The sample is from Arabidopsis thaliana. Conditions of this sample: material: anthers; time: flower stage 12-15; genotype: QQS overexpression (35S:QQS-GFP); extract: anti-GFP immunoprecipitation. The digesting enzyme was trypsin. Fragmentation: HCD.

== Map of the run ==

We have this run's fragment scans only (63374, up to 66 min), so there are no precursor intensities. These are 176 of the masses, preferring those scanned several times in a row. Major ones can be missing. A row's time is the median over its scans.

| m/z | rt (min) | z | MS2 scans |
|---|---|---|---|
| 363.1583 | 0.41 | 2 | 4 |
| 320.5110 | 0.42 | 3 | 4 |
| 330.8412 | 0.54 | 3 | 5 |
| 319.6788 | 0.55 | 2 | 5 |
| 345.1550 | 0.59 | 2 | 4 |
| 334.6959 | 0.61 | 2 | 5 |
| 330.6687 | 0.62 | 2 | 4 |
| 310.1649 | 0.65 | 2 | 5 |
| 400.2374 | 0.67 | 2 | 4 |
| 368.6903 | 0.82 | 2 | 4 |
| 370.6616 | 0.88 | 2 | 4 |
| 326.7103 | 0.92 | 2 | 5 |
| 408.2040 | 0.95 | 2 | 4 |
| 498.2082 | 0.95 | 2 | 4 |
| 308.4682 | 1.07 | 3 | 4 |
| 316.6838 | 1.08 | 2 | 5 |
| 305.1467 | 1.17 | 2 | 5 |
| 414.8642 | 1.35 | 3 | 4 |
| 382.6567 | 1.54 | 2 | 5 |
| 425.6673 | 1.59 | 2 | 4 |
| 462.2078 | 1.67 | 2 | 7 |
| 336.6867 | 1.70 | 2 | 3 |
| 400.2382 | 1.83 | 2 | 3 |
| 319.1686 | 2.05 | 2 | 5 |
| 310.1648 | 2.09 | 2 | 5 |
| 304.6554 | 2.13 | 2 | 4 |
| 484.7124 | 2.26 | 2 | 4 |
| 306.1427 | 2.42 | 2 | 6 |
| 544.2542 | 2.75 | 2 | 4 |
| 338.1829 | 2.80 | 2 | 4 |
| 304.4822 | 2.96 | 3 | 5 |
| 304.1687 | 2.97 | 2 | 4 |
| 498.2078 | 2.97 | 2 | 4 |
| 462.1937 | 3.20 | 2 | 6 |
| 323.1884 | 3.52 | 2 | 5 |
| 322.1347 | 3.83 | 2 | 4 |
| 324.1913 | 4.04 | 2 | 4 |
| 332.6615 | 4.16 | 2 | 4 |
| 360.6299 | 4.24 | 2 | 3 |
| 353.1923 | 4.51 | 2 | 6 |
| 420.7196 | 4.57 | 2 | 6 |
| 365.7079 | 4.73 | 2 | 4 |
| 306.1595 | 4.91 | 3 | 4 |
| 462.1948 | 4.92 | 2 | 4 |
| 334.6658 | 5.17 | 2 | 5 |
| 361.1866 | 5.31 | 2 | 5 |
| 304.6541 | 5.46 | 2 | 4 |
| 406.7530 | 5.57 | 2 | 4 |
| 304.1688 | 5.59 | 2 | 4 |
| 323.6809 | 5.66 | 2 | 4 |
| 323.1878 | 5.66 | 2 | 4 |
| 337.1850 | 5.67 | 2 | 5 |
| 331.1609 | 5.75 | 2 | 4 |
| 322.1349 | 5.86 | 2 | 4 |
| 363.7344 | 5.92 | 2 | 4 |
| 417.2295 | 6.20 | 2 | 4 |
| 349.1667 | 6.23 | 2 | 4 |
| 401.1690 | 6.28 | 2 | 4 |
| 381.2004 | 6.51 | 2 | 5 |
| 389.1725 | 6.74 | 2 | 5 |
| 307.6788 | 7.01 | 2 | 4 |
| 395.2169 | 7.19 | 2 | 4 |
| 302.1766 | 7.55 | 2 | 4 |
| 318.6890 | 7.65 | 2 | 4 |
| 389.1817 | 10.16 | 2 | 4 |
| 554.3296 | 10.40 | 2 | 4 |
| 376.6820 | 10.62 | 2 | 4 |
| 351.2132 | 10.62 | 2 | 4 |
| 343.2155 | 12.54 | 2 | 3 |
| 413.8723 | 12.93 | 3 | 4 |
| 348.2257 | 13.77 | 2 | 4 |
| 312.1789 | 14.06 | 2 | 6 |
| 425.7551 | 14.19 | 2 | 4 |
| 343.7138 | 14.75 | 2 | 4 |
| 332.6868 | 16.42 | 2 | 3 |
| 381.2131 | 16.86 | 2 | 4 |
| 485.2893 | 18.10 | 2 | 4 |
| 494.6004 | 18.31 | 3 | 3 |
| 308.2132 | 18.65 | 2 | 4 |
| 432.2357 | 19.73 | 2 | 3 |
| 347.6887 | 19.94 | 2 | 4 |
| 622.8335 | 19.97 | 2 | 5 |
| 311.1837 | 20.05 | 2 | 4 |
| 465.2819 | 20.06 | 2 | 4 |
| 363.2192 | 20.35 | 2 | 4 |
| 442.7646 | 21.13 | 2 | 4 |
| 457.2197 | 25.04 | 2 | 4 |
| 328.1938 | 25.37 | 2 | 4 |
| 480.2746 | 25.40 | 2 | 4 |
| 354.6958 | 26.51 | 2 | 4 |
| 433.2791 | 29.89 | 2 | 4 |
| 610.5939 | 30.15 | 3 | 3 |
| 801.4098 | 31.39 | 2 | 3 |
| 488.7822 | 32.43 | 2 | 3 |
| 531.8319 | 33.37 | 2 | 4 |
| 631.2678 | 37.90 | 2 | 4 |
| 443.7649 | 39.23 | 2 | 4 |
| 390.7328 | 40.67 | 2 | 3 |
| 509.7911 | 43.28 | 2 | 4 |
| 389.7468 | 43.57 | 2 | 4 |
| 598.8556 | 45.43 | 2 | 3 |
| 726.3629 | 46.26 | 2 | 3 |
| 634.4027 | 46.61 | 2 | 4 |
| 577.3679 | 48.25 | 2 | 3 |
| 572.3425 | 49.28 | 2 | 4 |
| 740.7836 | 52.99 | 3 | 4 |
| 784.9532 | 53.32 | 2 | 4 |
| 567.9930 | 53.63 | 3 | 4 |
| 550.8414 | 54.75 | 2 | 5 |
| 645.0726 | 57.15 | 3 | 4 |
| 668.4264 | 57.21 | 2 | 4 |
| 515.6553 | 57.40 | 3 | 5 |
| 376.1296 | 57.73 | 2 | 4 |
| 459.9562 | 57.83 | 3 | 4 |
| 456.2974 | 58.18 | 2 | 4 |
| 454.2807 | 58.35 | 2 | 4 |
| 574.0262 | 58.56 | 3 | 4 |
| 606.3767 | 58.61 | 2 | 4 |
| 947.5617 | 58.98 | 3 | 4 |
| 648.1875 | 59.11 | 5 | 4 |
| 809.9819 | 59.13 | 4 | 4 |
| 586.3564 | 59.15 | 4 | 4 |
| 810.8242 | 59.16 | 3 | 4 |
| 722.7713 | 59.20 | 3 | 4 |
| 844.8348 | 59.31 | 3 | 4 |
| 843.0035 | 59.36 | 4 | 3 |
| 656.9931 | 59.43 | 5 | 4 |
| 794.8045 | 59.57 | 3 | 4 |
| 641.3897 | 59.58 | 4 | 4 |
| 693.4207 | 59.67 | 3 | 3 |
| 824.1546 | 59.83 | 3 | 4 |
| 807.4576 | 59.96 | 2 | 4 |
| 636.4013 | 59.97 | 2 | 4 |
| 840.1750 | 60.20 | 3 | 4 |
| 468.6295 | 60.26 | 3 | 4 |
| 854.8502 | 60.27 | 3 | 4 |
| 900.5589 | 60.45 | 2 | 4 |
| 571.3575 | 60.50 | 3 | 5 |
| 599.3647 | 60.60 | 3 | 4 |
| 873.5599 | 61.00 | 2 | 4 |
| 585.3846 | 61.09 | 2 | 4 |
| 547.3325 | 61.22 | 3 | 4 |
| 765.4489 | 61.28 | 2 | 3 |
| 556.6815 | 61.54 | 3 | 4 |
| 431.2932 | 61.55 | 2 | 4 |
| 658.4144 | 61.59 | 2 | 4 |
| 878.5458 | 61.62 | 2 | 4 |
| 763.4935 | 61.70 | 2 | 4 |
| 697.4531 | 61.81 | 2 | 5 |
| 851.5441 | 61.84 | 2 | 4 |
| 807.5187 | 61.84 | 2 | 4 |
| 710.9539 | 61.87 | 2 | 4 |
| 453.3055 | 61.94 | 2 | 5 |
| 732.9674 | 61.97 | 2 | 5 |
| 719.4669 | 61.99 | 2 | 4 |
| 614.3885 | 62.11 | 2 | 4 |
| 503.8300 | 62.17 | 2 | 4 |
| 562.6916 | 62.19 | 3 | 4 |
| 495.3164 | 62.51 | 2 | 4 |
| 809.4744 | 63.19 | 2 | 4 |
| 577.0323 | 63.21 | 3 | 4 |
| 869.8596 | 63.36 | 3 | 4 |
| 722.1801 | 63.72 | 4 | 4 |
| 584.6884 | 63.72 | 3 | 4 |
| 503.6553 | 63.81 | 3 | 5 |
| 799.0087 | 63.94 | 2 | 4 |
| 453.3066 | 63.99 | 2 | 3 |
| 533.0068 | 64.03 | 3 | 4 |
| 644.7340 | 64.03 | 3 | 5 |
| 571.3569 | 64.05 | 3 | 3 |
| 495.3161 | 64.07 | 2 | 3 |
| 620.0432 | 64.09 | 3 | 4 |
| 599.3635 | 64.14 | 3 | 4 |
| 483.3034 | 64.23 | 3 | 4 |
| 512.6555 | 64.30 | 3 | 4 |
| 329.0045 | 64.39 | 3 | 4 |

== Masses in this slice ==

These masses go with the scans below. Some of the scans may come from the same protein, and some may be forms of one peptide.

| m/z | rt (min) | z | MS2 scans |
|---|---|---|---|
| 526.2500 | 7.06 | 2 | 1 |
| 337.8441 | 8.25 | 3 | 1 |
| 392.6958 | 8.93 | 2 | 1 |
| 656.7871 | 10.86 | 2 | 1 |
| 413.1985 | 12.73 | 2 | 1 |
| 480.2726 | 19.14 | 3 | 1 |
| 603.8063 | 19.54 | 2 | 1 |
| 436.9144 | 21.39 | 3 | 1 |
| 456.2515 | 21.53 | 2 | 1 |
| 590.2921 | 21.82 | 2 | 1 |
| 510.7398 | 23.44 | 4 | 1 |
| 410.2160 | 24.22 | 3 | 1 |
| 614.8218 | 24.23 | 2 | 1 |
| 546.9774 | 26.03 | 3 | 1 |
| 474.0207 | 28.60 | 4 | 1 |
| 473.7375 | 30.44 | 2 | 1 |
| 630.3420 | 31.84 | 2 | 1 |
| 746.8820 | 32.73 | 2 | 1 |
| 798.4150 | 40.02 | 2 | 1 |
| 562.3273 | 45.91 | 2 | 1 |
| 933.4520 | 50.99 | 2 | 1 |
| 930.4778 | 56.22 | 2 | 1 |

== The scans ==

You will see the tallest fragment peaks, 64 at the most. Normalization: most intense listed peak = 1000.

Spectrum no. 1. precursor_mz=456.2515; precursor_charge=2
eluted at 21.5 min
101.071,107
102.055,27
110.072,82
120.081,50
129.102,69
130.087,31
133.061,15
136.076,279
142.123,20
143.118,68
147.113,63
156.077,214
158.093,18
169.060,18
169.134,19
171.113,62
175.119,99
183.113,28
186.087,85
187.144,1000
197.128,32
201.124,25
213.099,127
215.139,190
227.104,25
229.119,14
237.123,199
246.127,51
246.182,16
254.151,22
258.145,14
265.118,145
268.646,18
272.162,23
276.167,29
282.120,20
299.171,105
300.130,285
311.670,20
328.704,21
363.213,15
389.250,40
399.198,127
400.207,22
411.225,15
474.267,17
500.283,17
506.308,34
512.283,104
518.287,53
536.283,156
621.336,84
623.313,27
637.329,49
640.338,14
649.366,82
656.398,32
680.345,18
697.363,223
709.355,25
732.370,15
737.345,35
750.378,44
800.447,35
Shortlist:
- TLGQLVSGH	99%
Peak assignments: 101.071 [imm(Q)] | 110.072 [imm(H)] | 143.118 [int LG-CO] | 156.077 [y1] | 158.093 [int GQ-CO] | 171.113 [int LG] | 186.087 [int GQ] | 187.144 [a2] | 197.128 [b2-H2O] | 213.099 [y2] | 215.139 [b2] | 254.151 [b3-H2O] | 272.162 [b3] | 282.120 [y3-H2O] | 299.171 [int LGQ] | 300.130 [y3] | 311.670 [y6-H2O^2+] | 399.198 [y4] | 512.283 [y5] | 623.313 [y6-NH3] | 640.338 [y6] | 697.363 [y7]

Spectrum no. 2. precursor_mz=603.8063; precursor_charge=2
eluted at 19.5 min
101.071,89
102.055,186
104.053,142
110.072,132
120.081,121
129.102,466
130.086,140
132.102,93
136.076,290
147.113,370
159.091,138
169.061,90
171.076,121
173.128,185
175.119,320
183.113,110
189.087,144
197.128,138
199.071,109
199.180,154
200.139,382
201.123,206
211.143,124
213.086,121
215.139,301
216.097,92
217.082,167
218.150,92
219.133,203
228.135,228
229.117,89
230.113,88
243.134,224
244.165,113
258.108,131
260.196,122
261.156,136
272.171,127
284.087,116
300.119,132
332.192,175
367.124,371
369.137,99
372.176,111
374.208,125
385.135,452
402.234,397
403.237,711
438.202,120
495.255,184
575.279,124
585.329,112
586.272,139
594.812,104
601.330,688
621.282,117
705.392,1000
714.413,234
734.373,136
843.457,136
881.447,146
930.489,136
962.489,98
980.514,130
Shortlist:
- EGDTVPLYANK	99%
Peak assignments: 102.055 [a1] | 129.102 [y1-H2O] | 130.086 [y1-NH3] | 136.076 [imm(Y)] | 147.113 [y1] | 169.061 [b2-H2O] | 261.156 [y2] | 284.087 [b3-H2O] | 332.192 [y3] | 374.208 [int PLY] | 385.135 [b4-H2O] | 495.255 [y4] | 705.392 [y6]

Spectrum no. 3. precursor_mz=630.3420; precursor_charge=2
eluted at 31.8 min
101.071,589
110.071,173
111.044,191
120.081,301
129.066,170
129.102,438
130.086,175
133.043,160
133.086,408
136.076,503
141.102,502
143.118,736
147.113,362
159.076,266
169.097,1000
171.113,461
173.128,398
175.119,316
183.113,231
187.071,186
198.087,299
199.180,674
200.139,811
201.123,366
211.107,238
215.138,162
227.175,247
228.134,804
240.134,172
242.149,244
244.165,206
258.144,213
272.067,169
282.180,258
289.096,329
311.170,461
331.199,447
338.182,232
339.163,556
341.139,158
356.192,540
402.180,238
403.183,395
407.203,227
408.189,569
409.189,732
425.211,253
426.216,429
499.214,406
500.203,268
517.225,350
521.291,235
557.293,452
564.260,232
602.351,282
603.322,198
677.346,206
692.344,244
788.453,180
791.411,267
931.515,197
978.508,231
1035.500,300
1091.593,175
Shortlist:
- GLSADTIASLPSK	85%
Peak assignments: 129.102 [y1-H2O] | 130.086 [y1-NH3] | 143.118 [a2] | 147.113 [y1] | 171.113 [b2] | 240.134 [b3-H2O] | 258.144 [b3] | 311.170 [b4-H2O] | 331.199 [y3] | 602.351 [y6] | 931.515 [y9]

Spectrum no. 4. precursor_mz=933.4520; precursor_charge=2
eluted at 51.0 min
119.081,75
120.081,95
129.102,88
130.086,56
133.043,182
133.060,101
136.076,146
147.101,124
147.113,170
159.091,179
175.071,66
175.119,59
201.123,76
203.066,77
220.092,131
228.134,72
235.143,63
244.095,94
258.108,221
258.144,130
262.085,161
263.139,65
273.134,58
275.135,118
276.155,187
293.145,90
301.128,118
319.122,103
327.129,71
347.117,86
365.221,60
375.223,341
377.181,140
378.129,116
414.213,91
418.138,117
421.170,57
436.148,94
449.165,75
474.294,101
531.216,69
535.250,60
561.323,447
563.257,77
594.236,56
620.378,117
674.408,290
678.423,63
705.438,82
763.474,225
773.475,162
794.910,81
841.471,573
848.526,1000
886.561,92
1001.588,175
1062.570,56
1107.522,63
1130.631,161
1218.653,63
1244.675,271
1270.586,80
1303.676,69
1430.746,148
Shortlist:
- SSTC[Carbamidomethyl]WNEDLVISVVEK	99%
Peak assignments: 129.102 [y1-H2O] | 130.086 [y1-NH3] | 133.043 [imm(C(cam))] | 147.113 [y1] | 159.091 [imm(W)] | 175.071 [b2] | 258.108 [b3-H2O] | 258.144 [y2-H2O] | 276.155 [y2] | 375.223 [y3] | 418.138 [b4-H2O] | 436.148 [b4] | 474.294 [y4] | 561.323 [y5] | 674.408 [y6] | 773.475 [y7] | 886.561 [y8] | 1001.588 [y9] | 1130.631 [y10] | 1244.675 [y11] | 1430.746 [y12]

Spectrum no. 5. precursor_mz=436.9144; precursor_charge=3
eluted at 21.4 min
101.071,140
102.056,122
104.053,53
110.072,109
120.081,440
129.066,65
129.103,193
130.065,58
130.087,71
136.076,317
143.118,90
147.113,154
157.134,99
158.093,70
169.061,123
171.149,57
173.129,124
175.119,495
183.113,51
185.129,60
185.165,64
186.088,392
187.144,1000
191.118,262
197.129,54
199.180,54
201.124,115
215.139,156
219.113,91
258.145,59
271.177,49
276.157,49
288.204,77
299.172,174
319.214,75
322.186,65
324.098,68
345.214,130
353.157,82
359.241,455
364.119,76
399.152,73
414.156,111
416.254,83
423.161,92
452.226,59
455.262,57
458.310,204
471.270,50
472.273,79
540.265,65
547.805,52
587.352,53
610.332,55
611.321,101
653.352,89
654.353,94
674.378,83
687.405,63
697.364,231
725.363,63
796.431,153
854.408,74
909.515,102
Relative to scan 1, this peptide measures about 397.23 Da heavier. Shared peaks include scan 1's b2. Shifted by that mass: scan 1's y2 to 610.332 (y6 here), y3 to 697.364 (y7 here), y4 to 796.431 (y8 here), y5 to 909.515 (y9 here).
Shortlist:
- TLGQLVSGHAPTK	99%
Peak assignments: 101.071 [imm(Q)] | 110.072 [imm(H)] | 129.103 [y1-H2O] | 130.087 [y1-NH3] | 147.113 [y1] | 187.144 [a2] | 197.129 [b2-H2O] | 215.139 [b2] | 299.172 [int LGQ] | 345.214 [y3] | 353.157 [int SGHA] | 416.254 [y4] | 455.262 [y9^2+] | 547.805 [y11^2+] | 610.332 [y6] | 697.364 [y7] | 796.431 [y8] | 909.515 [y9]

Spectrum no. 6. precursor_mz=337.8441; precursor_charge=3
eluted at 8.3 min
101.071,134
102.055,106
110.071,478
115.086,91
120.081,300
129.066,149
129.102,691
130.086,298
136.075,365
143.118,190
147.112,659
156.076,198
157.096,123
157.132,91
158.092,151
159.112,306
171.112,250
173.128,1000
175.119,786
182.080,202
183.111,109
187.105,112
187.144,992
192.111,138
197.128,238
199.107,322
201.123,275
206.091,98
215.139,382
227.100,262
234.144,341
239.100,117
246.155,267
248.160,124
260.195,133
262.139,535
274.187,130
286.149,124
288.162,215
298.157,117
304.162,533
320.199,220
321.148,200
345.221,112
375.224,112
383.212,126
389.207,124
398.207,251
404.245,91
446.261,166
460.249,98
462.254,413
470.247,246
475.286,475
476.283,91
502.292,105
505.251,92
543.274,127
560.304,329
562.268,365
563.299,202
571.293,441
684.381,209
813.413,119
Shortlist:
- TPELTSHAR	99%
Peak assignments: 102.055 [imm(E)] | 110.071 [imm(H)] | 158.092 [y1-NH3] | 171.112 [a2] | 175.119 [y1] | 192.111 [y3^2+] | 199.107 [b2] | 246.155 [y2] | 286.149 [y5^2+] | 304.162 [y8^3+] | 383.212 [y3] | 398.207 [y7-H2O^2+] | 470.247 [y4] | 571.293 [y5] | 684.381 [y6] | 813.413 [y7]

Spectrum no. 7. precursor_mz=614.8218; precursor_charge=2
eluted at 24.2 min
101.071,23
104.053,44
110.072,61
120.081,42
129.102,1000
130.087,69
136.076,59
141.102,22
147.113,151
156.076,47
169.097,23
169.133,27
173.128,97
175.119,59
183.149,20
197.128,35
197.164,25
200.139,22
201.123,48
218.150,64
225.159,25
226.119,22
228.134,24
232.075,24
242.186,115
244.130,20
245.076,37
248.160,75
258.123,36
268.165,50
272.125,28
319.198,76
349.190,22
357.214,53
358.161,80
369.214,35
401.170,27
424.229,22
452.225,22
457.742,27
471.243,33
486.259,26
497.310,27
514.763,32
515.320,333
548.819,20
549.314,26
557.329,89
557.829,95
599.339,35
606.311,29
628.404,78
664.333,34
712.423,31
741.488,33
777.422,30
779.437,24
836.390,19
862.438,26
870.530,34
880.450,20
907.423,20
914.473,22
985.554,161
Shortlist:
- SLNHIDSLMAK	99%
Peak assignments: 104.053 [imm(M)] | 110.072 [imm(H)] | 129.102 [y1-H2O] | 130.087 [y1-NH3] | 147.113 [y1] | 173.128 [a2] | 200.139 [y2-H2O] | 201.123 [b2] | 218.150 [y2] | 349.190 [y3] | 424.229 [a4] | 452.225 [b4] | 457.742 [y8^2+] | 514.763 [y9^2+] | 606.311 [p-NH3^2+] | 664.333 [y6] | 777.422 [y7] | 862.438 [b8-H2O] | 880.450 [b8] | 914.473 [y8]

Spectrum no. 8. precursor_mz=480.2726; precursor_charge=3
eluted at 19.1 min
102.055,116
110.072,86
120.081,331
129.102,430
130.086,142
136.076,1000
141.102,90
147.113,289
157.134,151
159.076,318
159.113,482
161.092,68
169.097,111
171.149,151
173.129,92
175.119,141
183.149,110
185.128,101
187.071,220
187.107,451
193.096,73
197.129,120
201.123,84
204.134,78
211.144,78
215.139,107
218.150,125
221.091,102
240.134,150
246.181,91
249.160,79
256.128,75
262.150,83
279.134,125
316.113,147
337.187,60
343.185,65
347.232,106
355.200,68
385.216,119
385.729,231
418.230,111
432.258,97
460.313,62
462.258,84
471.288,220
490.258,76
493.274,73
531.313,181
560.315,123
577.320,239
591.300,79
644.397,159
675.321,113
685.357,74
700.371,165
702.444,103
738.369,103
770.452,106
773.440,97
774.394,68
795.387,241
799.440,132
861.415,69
Shortlist:
- SVVPASVVGENKPR	90%
Peak assignments: 102.055 [imm(E)] | 159.113 [a2] | 169.097 [b2-H2O] | 175.119 [y1] | 187.107 [b2] | 385.216 [y11^3+] | 493.274 [y9^2+] | 577.320 [y11^2+] | 700.371 [y6] | 799.440 [y7]

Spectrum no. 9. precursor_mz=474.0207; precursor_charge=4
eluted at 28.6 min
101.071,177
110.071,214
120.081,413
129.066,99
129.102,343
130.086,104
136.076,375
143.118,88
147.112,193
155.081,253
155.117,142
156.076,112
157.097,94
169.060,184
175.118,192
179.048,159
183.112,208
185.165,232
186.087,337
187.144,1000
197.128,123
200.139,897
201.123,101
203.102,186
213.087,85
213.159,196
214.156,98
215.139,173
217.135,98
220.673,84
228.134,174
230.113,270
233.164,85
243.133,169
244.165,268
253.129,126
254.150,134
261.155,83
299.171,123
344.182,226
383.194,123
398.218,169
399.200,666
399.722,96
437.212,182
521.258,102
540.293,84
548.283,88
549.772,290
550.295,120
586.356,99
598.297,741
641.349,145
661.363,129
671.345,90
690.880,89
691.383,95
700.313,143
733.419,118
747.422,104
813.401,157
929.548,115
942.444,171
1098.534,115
Against scan 5, the neutral mass is about 584.33 Da heavier. Shared peaks include scan 5's b2 and y1. Shifted by that mass, divided by the ion's charge: that scan's y3 to 929.548 (y8 here), y9^2+ to 747.422 (y14^2+ here).
Shortlist:
- TLGQLVSGHAPTKPVYPK	90%
Peak assignments: 101.071 [imm(Q)] | 110.071 [imm(H)] | 129.102 [y1-H2O] | 130.086 [y1-NH3] | 136.076 [imm(Y)] | 147.112 [y1] | 187.144 [a2] | 197.128 [b2-H2O] | 215.139 [b2] | 244.165 [y2] | 254.150 [b3-H2O] | 299.171 [int LGQ] | 383.194 [b4-NH3] | 641.349 [y12^2+] | 690.880 [y13^2+] | 691.383 [y13^2+ iso1] | 747.422 [y14^2+] | 929.548 [y8]
Probably co-isolated: NLPGVELC[Carbamidomethyl]HVER, charge 3, m/z 474.91; its peaks: 175.118 [y1] | 228.134 [b2] | 700.313 [y5] | 813.401 [y6] | 942.444 [y7] | 1098.534 [y9]

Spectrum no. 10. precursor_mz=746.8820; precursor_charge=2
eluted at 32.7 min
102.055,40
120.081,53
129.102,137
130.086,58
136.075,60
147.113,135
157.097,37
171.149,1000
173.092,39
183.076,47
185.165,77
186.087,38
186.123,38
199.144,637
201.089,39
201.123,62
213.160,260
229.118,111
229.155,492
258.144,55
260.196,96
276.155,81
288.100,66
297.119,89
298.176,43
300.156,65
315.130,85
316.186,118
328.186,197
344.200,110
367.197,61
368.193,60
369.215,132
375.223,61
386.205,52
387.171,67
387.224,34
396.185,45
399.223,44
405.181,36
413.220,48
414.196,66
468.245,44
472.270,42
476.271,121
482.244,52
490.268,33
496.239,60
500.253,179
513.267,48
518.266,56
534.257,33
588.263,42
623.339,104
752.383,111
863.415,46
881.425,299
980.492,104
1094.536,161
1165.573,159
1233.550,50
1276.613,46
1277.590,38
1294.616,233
Shortlist:
- VVEANVEEFTVEK	99%
Peak assignments: 102.055 [imm(E)] | 120.081 [imm(F)] | 129.102 [y1-H2O] | 130.086 [y1-NH3] | 147.113 [y1] | 171.149 [a2] | 173.092 [int EA-CO] | 183.076 [int EA-H2O] | 186.087 [int AN] | 199.144 [b2] | 201.089 [int EA] | 201.123 [int TV] | 229.118 [int VE] | 258.144 [y2-H2O] | 276.155 [y2] | 297.119 [int EAN-H2O] | 300.156 [int VEA] | 315.130 [int EAN] | 328.186 [b3] | 375.223 [y3] | 399.223 [b4] | 414.196 [int VEAN] | 476.271 [y4] | 496.239 [b5-NH3] | 513.267 [b5] | 623.339 [y5] | 752.383 [y6] | 863.415 [y7-H2O] | 881.425 [y7] | 980.492 [y8] | 1094.536 [y9] | 1165.573 [y10] | 1276.613 [y11-H2O] | 1277.590 [y11-NH3] | 1294.616 [y11]

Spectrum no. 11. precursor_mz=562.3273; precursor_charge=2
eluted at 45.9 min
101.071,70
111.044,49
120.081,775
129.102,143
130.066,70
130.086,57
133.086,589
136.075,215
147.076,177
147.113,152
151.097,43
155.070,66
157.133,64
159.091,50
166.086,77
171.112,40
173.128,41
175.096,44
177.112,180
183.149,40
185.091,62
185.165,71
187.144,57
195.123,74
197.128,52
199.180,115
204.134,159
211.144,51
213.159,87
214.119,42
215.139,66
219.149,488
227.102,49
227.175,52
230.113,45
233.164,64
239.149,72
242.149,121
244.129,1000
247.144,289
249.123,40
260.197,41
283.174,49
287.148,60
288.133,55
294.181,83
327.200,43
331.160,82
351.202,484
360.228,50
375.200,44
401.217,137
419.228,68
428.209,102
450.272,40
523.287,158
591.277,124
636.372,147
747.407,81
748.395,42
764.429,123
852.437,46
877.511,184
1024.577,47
Shortlist:
- VFLQITQFK	99%
Peak assignments: 101.071 [imm(Q)] | 120.081 [imm(F)] | 129.102 [y1-H2O] | 130.086 [y1-NH3] | 147.113 [y1] | 219.149 [a2] | 247.144 [b2] | 294.181 [y2] | 360.228 [b3] | 523.287 [y4] | 636.372 [y5] | 747.407 [y6-NH3] | 764.429 [y6] | 877.511 [y7] | 1024.577 [y8]

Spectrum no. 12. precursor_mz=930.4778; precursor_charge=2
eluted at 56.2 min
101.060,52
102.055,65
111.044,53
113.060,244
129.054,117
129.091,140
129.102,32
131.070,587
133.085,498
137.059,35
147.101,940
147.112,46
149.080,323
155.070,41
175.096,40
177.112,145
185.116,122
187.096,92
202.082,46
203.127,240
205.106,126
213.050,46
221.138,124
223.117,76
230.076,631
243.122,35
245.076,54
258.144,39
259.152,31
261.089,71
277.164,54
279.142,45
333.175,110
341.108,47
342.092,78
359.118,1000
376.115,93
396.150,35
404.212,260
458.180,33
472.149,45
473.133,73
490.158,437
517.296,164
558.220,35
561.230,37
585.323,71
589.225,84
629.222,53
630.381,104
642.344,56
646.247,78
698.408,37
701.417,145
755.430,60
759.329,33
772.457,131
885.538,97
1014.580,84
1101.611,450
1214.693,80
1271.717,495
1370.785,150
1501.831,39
Shortlist:
- NDEMVGISELAALIAGEK	99%
Peak assignments: 102.055 [imm(E)] | 129.102 [y1-H2O] | 147.112 [y1] | 202.082 [a2] | 213.050 [b2-NH3] | 230.076 [b2] | 245.076 [int DE] | 258.144 [y2-H2O] | 261.089 [int EM] | 333.175 [y3] | 341.108 [b3-H2O] | 342.092 [b3-NH3] | 359.118 [b3] | 376.115 [int DEM] | 404.212 [y4] | 472.149 [b4-H2O] | 473.133 [b4-NH3] | 490.158 [b4] | 517.296 [y5] | 561.230 [a5] | 589.225 [b5] | 629.222 [b6-NH3] | 630.381 [y6] | 646.247 [b6] | 701.417 [y7] | 755.430 [y8-NH3] | 759.329 [b7] | 772.457 [y8] | 885.538 [y9] | 1014.580 [y10] | 1101.611 [y11] | 1214.693 [y12] | 1271.717 [y13] | 1370.785 [y14] | 1501.831 [y15]

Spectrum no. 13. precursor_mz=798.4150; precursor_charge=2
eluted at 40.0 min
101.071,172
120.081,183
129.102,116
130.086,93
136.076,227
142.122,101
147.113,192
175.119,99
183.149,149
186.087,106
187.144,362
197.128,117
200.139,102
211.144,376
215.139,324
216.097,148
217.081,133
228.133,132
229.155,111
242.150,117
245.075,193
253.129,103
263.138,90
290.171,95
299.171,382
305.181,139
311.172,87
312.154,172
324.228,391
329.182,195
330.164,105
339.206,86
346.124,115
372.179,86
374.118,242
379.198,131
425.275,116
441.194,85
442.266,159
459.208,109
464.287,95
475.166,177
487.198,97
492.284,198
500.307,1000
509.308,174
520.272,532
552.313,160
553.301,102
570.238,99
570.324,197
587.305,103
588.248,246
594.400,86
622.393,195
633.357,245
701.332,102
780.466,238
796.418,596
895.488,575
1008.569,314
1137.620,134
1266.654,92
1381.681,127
Shortlist:
- LTDEEIVYISQSAK	99%
Peak assignments: 101.071 [imm(Q)] | 129.102 [y1-H2O] | 130.086 [y1-NH3] | 136.076 [imm(Y)] | 147.113 [y1] | 187.144 [a2] | 197.128 [b2-H2O] | 200.139 [y2-H2O] | 215.139 [b2] | 216.097 [int SQ] | 217.081 [int TD] | 245.075 [int DE] | 263.138 [int VY] | 305.181 [y3] | 311.172 [int ISQ-H2O] | 312.154 [b3-H2O] | 329.182 [int ISQ] | 330.164 [b3] | 346.124 [int TDE] | 374.118 [int DEE] | 441.194 [b4-H2O] | 459.208 [b4] | 475.166 [int TDEE] | 520.272 [y5] | 570.238 [b5-H2O] | 588.248 [b5] | 633.357 [y6] | 701.332 [b6] | 796.418 [y7] | 895.488 [y8] | 1008.569 [y9] | 1137.620 [y10] | 1266.654 [y11] | 1381.681 [y12]

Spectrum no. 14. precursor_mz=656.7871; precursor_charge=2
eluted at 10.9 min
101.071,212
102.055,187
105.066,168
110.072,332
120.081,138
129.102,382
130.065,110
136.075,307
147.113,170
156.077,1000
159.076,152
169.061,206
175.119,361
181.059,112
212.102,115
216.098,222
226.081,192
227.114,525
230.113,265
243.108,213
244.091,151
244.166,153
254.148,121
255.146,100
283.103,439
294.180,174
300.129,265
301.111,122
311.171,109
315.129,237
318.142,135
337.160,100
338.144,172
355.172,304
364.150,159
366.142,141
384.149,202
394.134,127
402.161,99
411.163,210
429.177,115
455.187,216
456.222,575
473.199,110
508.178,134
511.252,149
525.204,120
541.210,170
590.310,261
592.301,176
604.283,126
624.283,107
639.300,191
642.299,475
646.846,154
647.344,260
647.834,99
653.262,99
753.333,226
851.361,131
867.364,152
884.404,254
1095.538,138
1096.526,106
Shortlist:
- EGNQNQWTQAH	99%
Peak assignments: 101.071 [imm(Q)] | 102.055 [a1] | 110.072 [imm(H)] | 156.077 [y1] | 159.076 [a2] | 169.061 [b2-H2O] | 212.102 [int TQ-H2O] | 227.114 [y2] | 230.113 [int TQ] | 243.108 [int NQ] | 283.103 [b3-H2O] | 300.129 [int GNQ] | 301.111 [b3] | 337.160 [y3-H2O] | 338.144 [y3-NH3] | 355.172 [y3] | 411.163 [b4-H2O] | 429.177 [b4] | 456.222 [y4] | 525.204 [b5-H2O] | 624.283 [y5-H2O] | 642.299 [y5] | 653.262 [b6-H2O] | 753.333 [y6-NH3] | 867.364 [y7-NH3] | 884.404 [y7]

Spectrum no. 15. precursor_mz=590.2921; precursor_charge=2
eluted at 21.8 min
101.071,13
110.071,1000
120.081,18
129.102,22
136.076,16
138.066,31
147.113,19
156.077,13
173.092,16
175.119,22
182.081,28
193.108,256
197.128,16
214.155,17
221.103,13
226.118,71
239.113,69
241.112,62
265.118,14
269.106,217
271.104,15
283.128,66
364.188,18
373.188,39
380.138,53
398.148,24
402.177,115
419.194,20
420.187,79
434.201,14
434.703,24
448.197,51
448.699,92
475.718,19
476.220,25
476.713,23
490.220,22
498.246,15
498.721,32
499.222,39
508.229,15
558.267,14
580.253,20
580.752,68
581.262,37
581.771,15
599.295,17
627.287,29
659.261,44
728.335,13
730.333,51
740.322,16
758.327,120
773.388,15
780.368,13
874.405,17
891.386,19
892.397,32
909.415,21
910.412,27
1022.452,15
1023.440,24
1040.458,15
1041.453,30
Shortlist:
- QLTPM[Oxidation]DLAM[Oxidation]K	60%
Peak assignments: 101.071 [a1] | 129.102 [y1-H2O] | 147.113 [y1] | 214.155 [a2] | 419.194 [y7^2+] | 581.771 [p-NH3^2+] | 740.322 [y6] | 773.388 [y7-CH4SO]

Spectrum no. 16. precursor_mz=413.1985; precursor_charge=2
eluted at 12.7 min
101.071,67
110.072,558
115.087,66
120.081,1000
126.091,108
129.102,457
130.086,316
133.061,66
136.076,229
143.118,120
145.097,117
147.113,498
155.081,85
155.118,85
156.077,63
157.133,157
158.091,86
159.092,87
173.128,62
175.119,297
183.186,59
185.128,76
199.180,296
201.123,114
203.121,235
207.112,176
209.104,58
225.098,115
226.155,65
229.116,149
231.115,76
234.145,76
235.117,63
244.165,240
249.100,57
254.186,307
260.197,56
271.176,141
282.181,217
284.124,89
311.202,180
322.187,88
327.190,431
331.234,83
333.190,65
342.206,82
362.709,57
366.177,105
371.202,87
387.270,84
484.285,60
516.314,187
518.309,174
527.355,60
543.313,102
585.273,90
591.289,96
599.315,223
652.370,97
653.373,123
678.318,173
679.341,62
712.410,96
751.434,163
Shortlist:
- FSNGSWK	90%
Peak assignments: 120.081 [imm(F)] | 129.102 [y1-H2O] | 130.086 [y1-NH3] | 147.113 [y1] | 159.092 [imm(W)] | 207.112 [a2] | 333.190 [y2] | 591.289 [y5] | 678.318 [y6]

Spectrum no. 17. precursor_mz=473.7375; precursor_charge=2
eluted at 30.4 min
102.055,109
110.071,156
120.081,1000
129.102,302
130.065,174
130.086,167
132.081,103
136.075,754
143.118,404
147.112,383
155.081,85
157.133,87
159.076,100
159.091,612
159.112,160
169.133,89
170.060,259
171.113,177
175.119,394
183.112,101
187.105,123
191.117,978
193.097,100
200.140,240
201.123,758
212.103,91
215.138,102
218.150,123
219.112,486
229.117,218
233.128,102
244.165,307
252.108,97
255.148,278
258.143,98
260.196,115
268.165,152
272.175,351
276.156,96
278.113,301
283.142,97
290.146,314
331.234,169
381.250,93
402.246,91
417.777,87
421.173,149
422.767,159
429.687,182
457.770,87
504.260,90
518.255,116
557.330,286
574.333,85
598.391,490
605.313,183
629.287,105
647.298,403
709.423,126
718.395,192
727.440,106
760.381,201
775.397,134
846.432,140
Shortlist:
- WLELDDR	99%
Peak assignments: 102.055 [imm(E)] | 159.091 [imm(W)] | 175.119 [y1] | 272.175 [a2] | 290.146 [y2] | 518.255 [y4] | 629.287 [y5-H2O] | 647.298 [y5] | 760.381 [y6]

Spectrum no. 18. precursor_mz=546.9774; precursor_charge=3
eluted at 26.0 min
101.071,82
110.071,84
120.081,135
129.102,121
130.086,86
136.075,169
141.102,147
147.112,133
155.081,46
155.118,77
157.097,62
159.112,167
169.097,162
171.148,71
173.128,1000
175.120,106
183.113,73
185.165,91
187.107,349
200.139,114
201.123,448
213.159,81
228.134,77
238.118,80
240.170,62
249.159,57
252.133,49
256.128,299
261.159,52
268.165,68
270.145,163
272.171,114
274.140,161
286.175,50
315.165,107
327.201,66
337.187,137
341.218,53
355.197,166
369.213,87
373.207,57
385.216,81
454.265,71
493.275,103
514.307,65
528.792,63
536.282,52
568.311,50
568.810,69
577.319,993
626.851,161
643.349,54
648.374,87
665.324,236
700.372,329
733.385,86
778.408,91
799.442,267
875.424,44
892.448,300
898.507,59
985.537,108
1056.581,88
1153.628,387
Relative to scan 8, the neutral mass is about 200.11 Da heavier. The peaks in common include that scan's y1, y6, y7, y9^2+ and y11^2+.
Shortlist:
- LSSVVPASVVGENKPR	99%
Peak assignments: 129.102 [int VG-CO] | 141.102 [int PA-CO] | 157.097 [int VG] | 159.112 [int SV-CO] | 169.097 [int PA] | 173.128 [a2] | 175.120 [y1] | 183.113 [b2-H2O] | 187.107 [int SV] | 201.123 [b2] | 238.118 [int PAS-H2O] | 256.128 [int PAS] | 268.165 [int VPA] | 270.145 [b3-H2O] | 272.171 [y2] | 274.140 [int SSV] | 286.175 [int SVV] | 355.197 [int VPAS] | 369.213 [b4-H2O] | 373.207 [int SSVV] | 454.265 [int PASVV] | 493.275 [y9^2+] | 514.307 [y4] | 528.792 [y10^2+] | 568.311 [y11-H2O^2+] | 568.810 [y11-NH3^2+] | 577.319 [y11^2+] | 626.851 [y12^2+] | 643.349 [y5] | 700.372 [y6] | 799.442 [y7] | 898.507 [y8] | 985.537 [y9] | 1056.581 [y10] | 1153.628 [y11]

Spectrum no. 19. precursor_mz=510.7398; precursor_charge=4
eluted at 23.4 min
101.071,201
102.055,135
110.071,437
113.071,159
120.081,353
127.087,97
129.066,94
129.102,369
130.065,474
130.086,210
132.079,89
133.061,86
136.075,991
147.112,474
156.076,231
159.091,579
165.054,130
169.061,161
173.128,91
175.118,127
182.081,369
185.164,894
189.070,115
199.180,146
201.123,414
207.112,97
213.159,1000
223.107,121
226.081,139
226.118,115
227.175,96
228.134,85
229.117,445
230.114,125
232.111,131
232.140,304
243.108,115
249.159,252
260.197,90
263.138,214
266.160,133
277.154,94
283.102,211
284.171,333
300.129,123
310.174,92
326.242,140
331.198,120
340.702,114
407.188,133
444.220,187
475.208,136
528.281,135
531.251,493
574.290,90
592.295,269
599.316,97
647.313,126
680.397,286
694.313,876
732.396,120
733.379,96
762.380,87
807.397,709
Shortlist:
- EGNQNQWTQAHVFTDHK	90%
Peak assignments: 101.071 [imm(Q)] | 102.055 [a1] | 110.071 [imm(H)] | 120.081 [imm(F)] | 129.102 [y1-H2O] | 130.086 [y1-NH3] | 147.112 [y1] | 159.091 [imm(W)] | 169.061 [b2-H2O] | 266.160 [y2-H2O] | 283.102 [b3-H2O] | 284.171 [y2] | 300.129 [int GNQ] | 592.295 [y10^2+] | 647.313 [y5]

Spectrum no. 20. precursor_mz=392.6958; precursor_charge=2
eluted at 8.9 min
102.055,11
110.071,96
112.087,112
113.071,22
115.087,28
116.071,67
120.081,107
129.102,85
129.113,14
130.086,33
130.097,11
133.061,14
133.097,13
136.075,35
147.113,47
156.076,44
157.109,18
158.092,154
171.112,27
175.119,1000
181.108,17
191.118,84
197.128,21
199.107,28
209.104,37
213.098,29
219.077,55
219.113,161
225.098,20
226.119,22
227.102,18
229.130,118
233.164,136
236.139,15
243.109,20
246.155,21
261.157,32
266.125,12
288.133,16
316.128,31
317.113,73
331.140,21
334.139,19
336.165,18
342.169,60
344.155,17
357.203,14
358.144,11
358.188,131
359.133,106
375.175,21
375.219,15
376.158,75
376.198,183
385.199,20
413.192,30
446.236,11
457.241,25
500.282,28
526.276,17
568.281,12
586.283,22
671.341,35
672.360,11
Against scan 6, this peptide measures about 227.13 Da lighter. The peaks in common include that scan's b2. Shifted by that mass: that scan's y3 to 156.076 (y1 here), y4 to 243.109 (y2 here), y5 to 344.155 (y3 here), y6 to 457.241 (y4 here), y7 to 586.283 (y5 here).
Shortlist:
- TPELTSH	90%
Peak assignments: 102.055 [imm(E)] | 110.071 [imm(H)] | 156.076 [y1] | 171.112 [a2] | 199.107 [b2] | 225.098 [y2-H2O] | 243.109 [y2] | 342.169 [y6^2+] | 344.155 [y3] | 457.241 [y4] | 586.283 [y5]

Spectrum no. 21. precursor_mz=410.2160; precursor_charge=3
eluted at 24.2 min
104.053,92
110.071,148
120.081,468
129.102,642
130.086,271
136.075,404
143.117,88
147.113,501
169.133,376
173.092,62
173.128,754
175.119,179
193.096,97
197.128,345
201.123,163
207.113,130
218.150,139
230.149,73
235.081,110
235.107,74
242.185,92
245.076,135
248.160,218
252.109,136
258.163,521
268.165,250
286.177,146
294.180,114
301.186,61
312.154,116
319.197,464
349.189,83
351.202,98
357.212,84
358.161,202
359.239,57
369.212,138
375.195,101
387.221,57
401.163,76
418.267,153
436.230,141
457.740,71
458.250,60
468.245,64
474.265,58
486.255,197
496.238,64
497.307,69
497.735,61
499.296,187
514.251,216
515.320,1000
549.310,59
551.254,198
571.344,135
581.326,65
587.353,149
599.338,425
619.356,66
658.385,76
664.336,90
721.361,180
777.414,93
Same neutral mass as scan 7, at another charge and at about the same time. Recurring here: scan 7's b2, y1, y2, y3, y6, y7 and y8^2+.
Shortlist:
- SLNHIDSLMAK	99%
Peak assignments: 104.053 [imm(M)] | 110.071 [imm(H)] | 129.102 [y1-H2O] | 130.086 [y1-NH3] | 147.113 [y1] | 173.128 [a2] | 201.123 [b2] | 218.150 [y2] | 349.189 [y3] | 457.740 [y8^2+] | 497.735 [b9-NH3^2+] | 549.310 [y5] | 664.336 [y6] | 777.414 [y7]

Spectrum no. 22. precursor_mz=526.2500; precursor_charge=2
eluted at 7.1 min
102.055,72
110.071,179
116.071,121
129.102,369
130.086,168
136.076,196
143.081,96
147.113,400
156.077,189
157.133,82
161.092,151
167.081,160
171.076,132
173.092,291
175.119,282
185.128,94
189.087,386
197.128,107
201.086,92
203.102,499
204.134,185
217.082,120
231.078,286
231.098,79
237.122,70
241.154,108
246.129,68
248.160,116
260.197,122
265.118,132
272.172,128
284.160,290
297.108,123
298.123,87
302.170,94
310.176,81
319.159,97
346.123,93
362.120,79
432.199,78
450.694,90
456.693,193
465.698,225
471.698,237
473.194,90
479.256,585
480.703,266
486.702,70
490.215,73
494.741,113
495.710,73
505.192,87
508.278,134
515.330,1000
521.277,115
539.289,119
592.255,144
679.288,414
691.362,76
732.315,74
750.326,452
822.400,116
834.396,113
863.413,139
Shortlist:
- STIASGSEDGK	99%
Peak assignments: 102.055 [imm(E)] | 129.102 [y1-H2O] | 130.086 [y1-NH3] | 147.113 [y1] | 161.092 [a2] | 171.076 [b2-H2O] | 189.087 [b2] | 204.134 [y2] | 284.160 [b3-H2O] | 302.170 [b3] | 319.159 [y3] | 592.255 [y6] | 679.288 [y7] | 732.315 [y8-H2O] | 750.326 [y8] | 863.413 [y9]

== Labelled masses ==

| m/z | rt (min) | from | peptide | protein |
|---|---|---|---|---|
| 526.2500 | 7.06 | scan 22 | STIASGSEDGK | SEC13A |
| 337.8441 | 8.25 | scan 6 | TPELTSHAR | CER2 |
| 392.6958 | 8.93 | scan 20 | TPELTSH | CER2 |
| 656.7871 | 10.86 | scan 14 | EGNQNQWTQAH | SEC13A |
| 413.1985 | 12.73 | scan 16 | FSNGSWK | SEC13A |
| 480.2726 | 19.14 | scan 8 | SVVPASVVGENKPR | CER2 |
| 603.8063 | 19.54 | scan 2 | EGDTVPLYANK | TMN2 |
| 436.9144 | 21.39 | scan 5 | TLGQLVSGHAPTK | CER2 |
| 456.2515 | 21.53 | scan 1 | TLGQLVSGH | CER2 |
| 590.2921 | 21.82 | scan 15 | QLTPM[Oxidation]DLAM[Oxidation]K (uncertain) | CER2, if the peptide is right |
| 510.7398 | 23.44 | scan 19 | EGNQNQWTQAHVFTDHK | SEC13A |
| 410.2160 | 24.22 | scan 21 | SLNHIDSLMAK | CER2 |
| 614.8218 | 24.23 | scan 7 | SLNHIDSLMAK | CER2 |
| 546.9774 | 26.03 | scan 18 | LSSVVPASVVGENKPR | CER2 |
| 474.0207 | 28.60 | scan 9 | TLGQLVSGHAPTKPVYPK | CER2 |
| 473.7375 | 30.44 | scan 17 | WLELDDR | CER2 |
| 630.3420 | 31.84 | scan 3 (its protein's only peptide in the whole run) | GLSADTIASLPSK | BBR (rests on one peptide) |
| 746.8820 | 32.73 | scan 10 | VVEANVEEFTVEK | CER2 |
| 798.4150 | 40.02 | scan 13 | LTDEEIVYISQSAK | GAMMACA2 |
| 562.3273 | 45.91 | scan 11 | VFLQITQFK | CER2 |
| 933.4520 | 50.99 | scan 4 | SSTC[Carbamidomethyl]WNEDLVISVVEK | CER2 |
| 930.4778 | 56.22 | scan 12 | NDEMVGISELAALIAGEK | CER2 |

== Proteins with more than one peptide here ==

- Scans 1, 4, 5, 6, 7, 8, 9, 10, 11, 12, 17, 18, 20 and 21: 13 peptides of Protein ECERIFERUM 2 (CER2, Q39048). These scans cover residues 11-26, 104-123, 146-154, 180-206, 240-250 and 292-325 of its 421 residues. Scan 15 may belong here too.
- Scans 14, 16, 19 and 22: 4 peptides of Protein transport protein SEC13 homolog A (SEC13A, Q9SRI1). These scans cover residues 87-103, 193-199 and 227-237 of its 302 residues.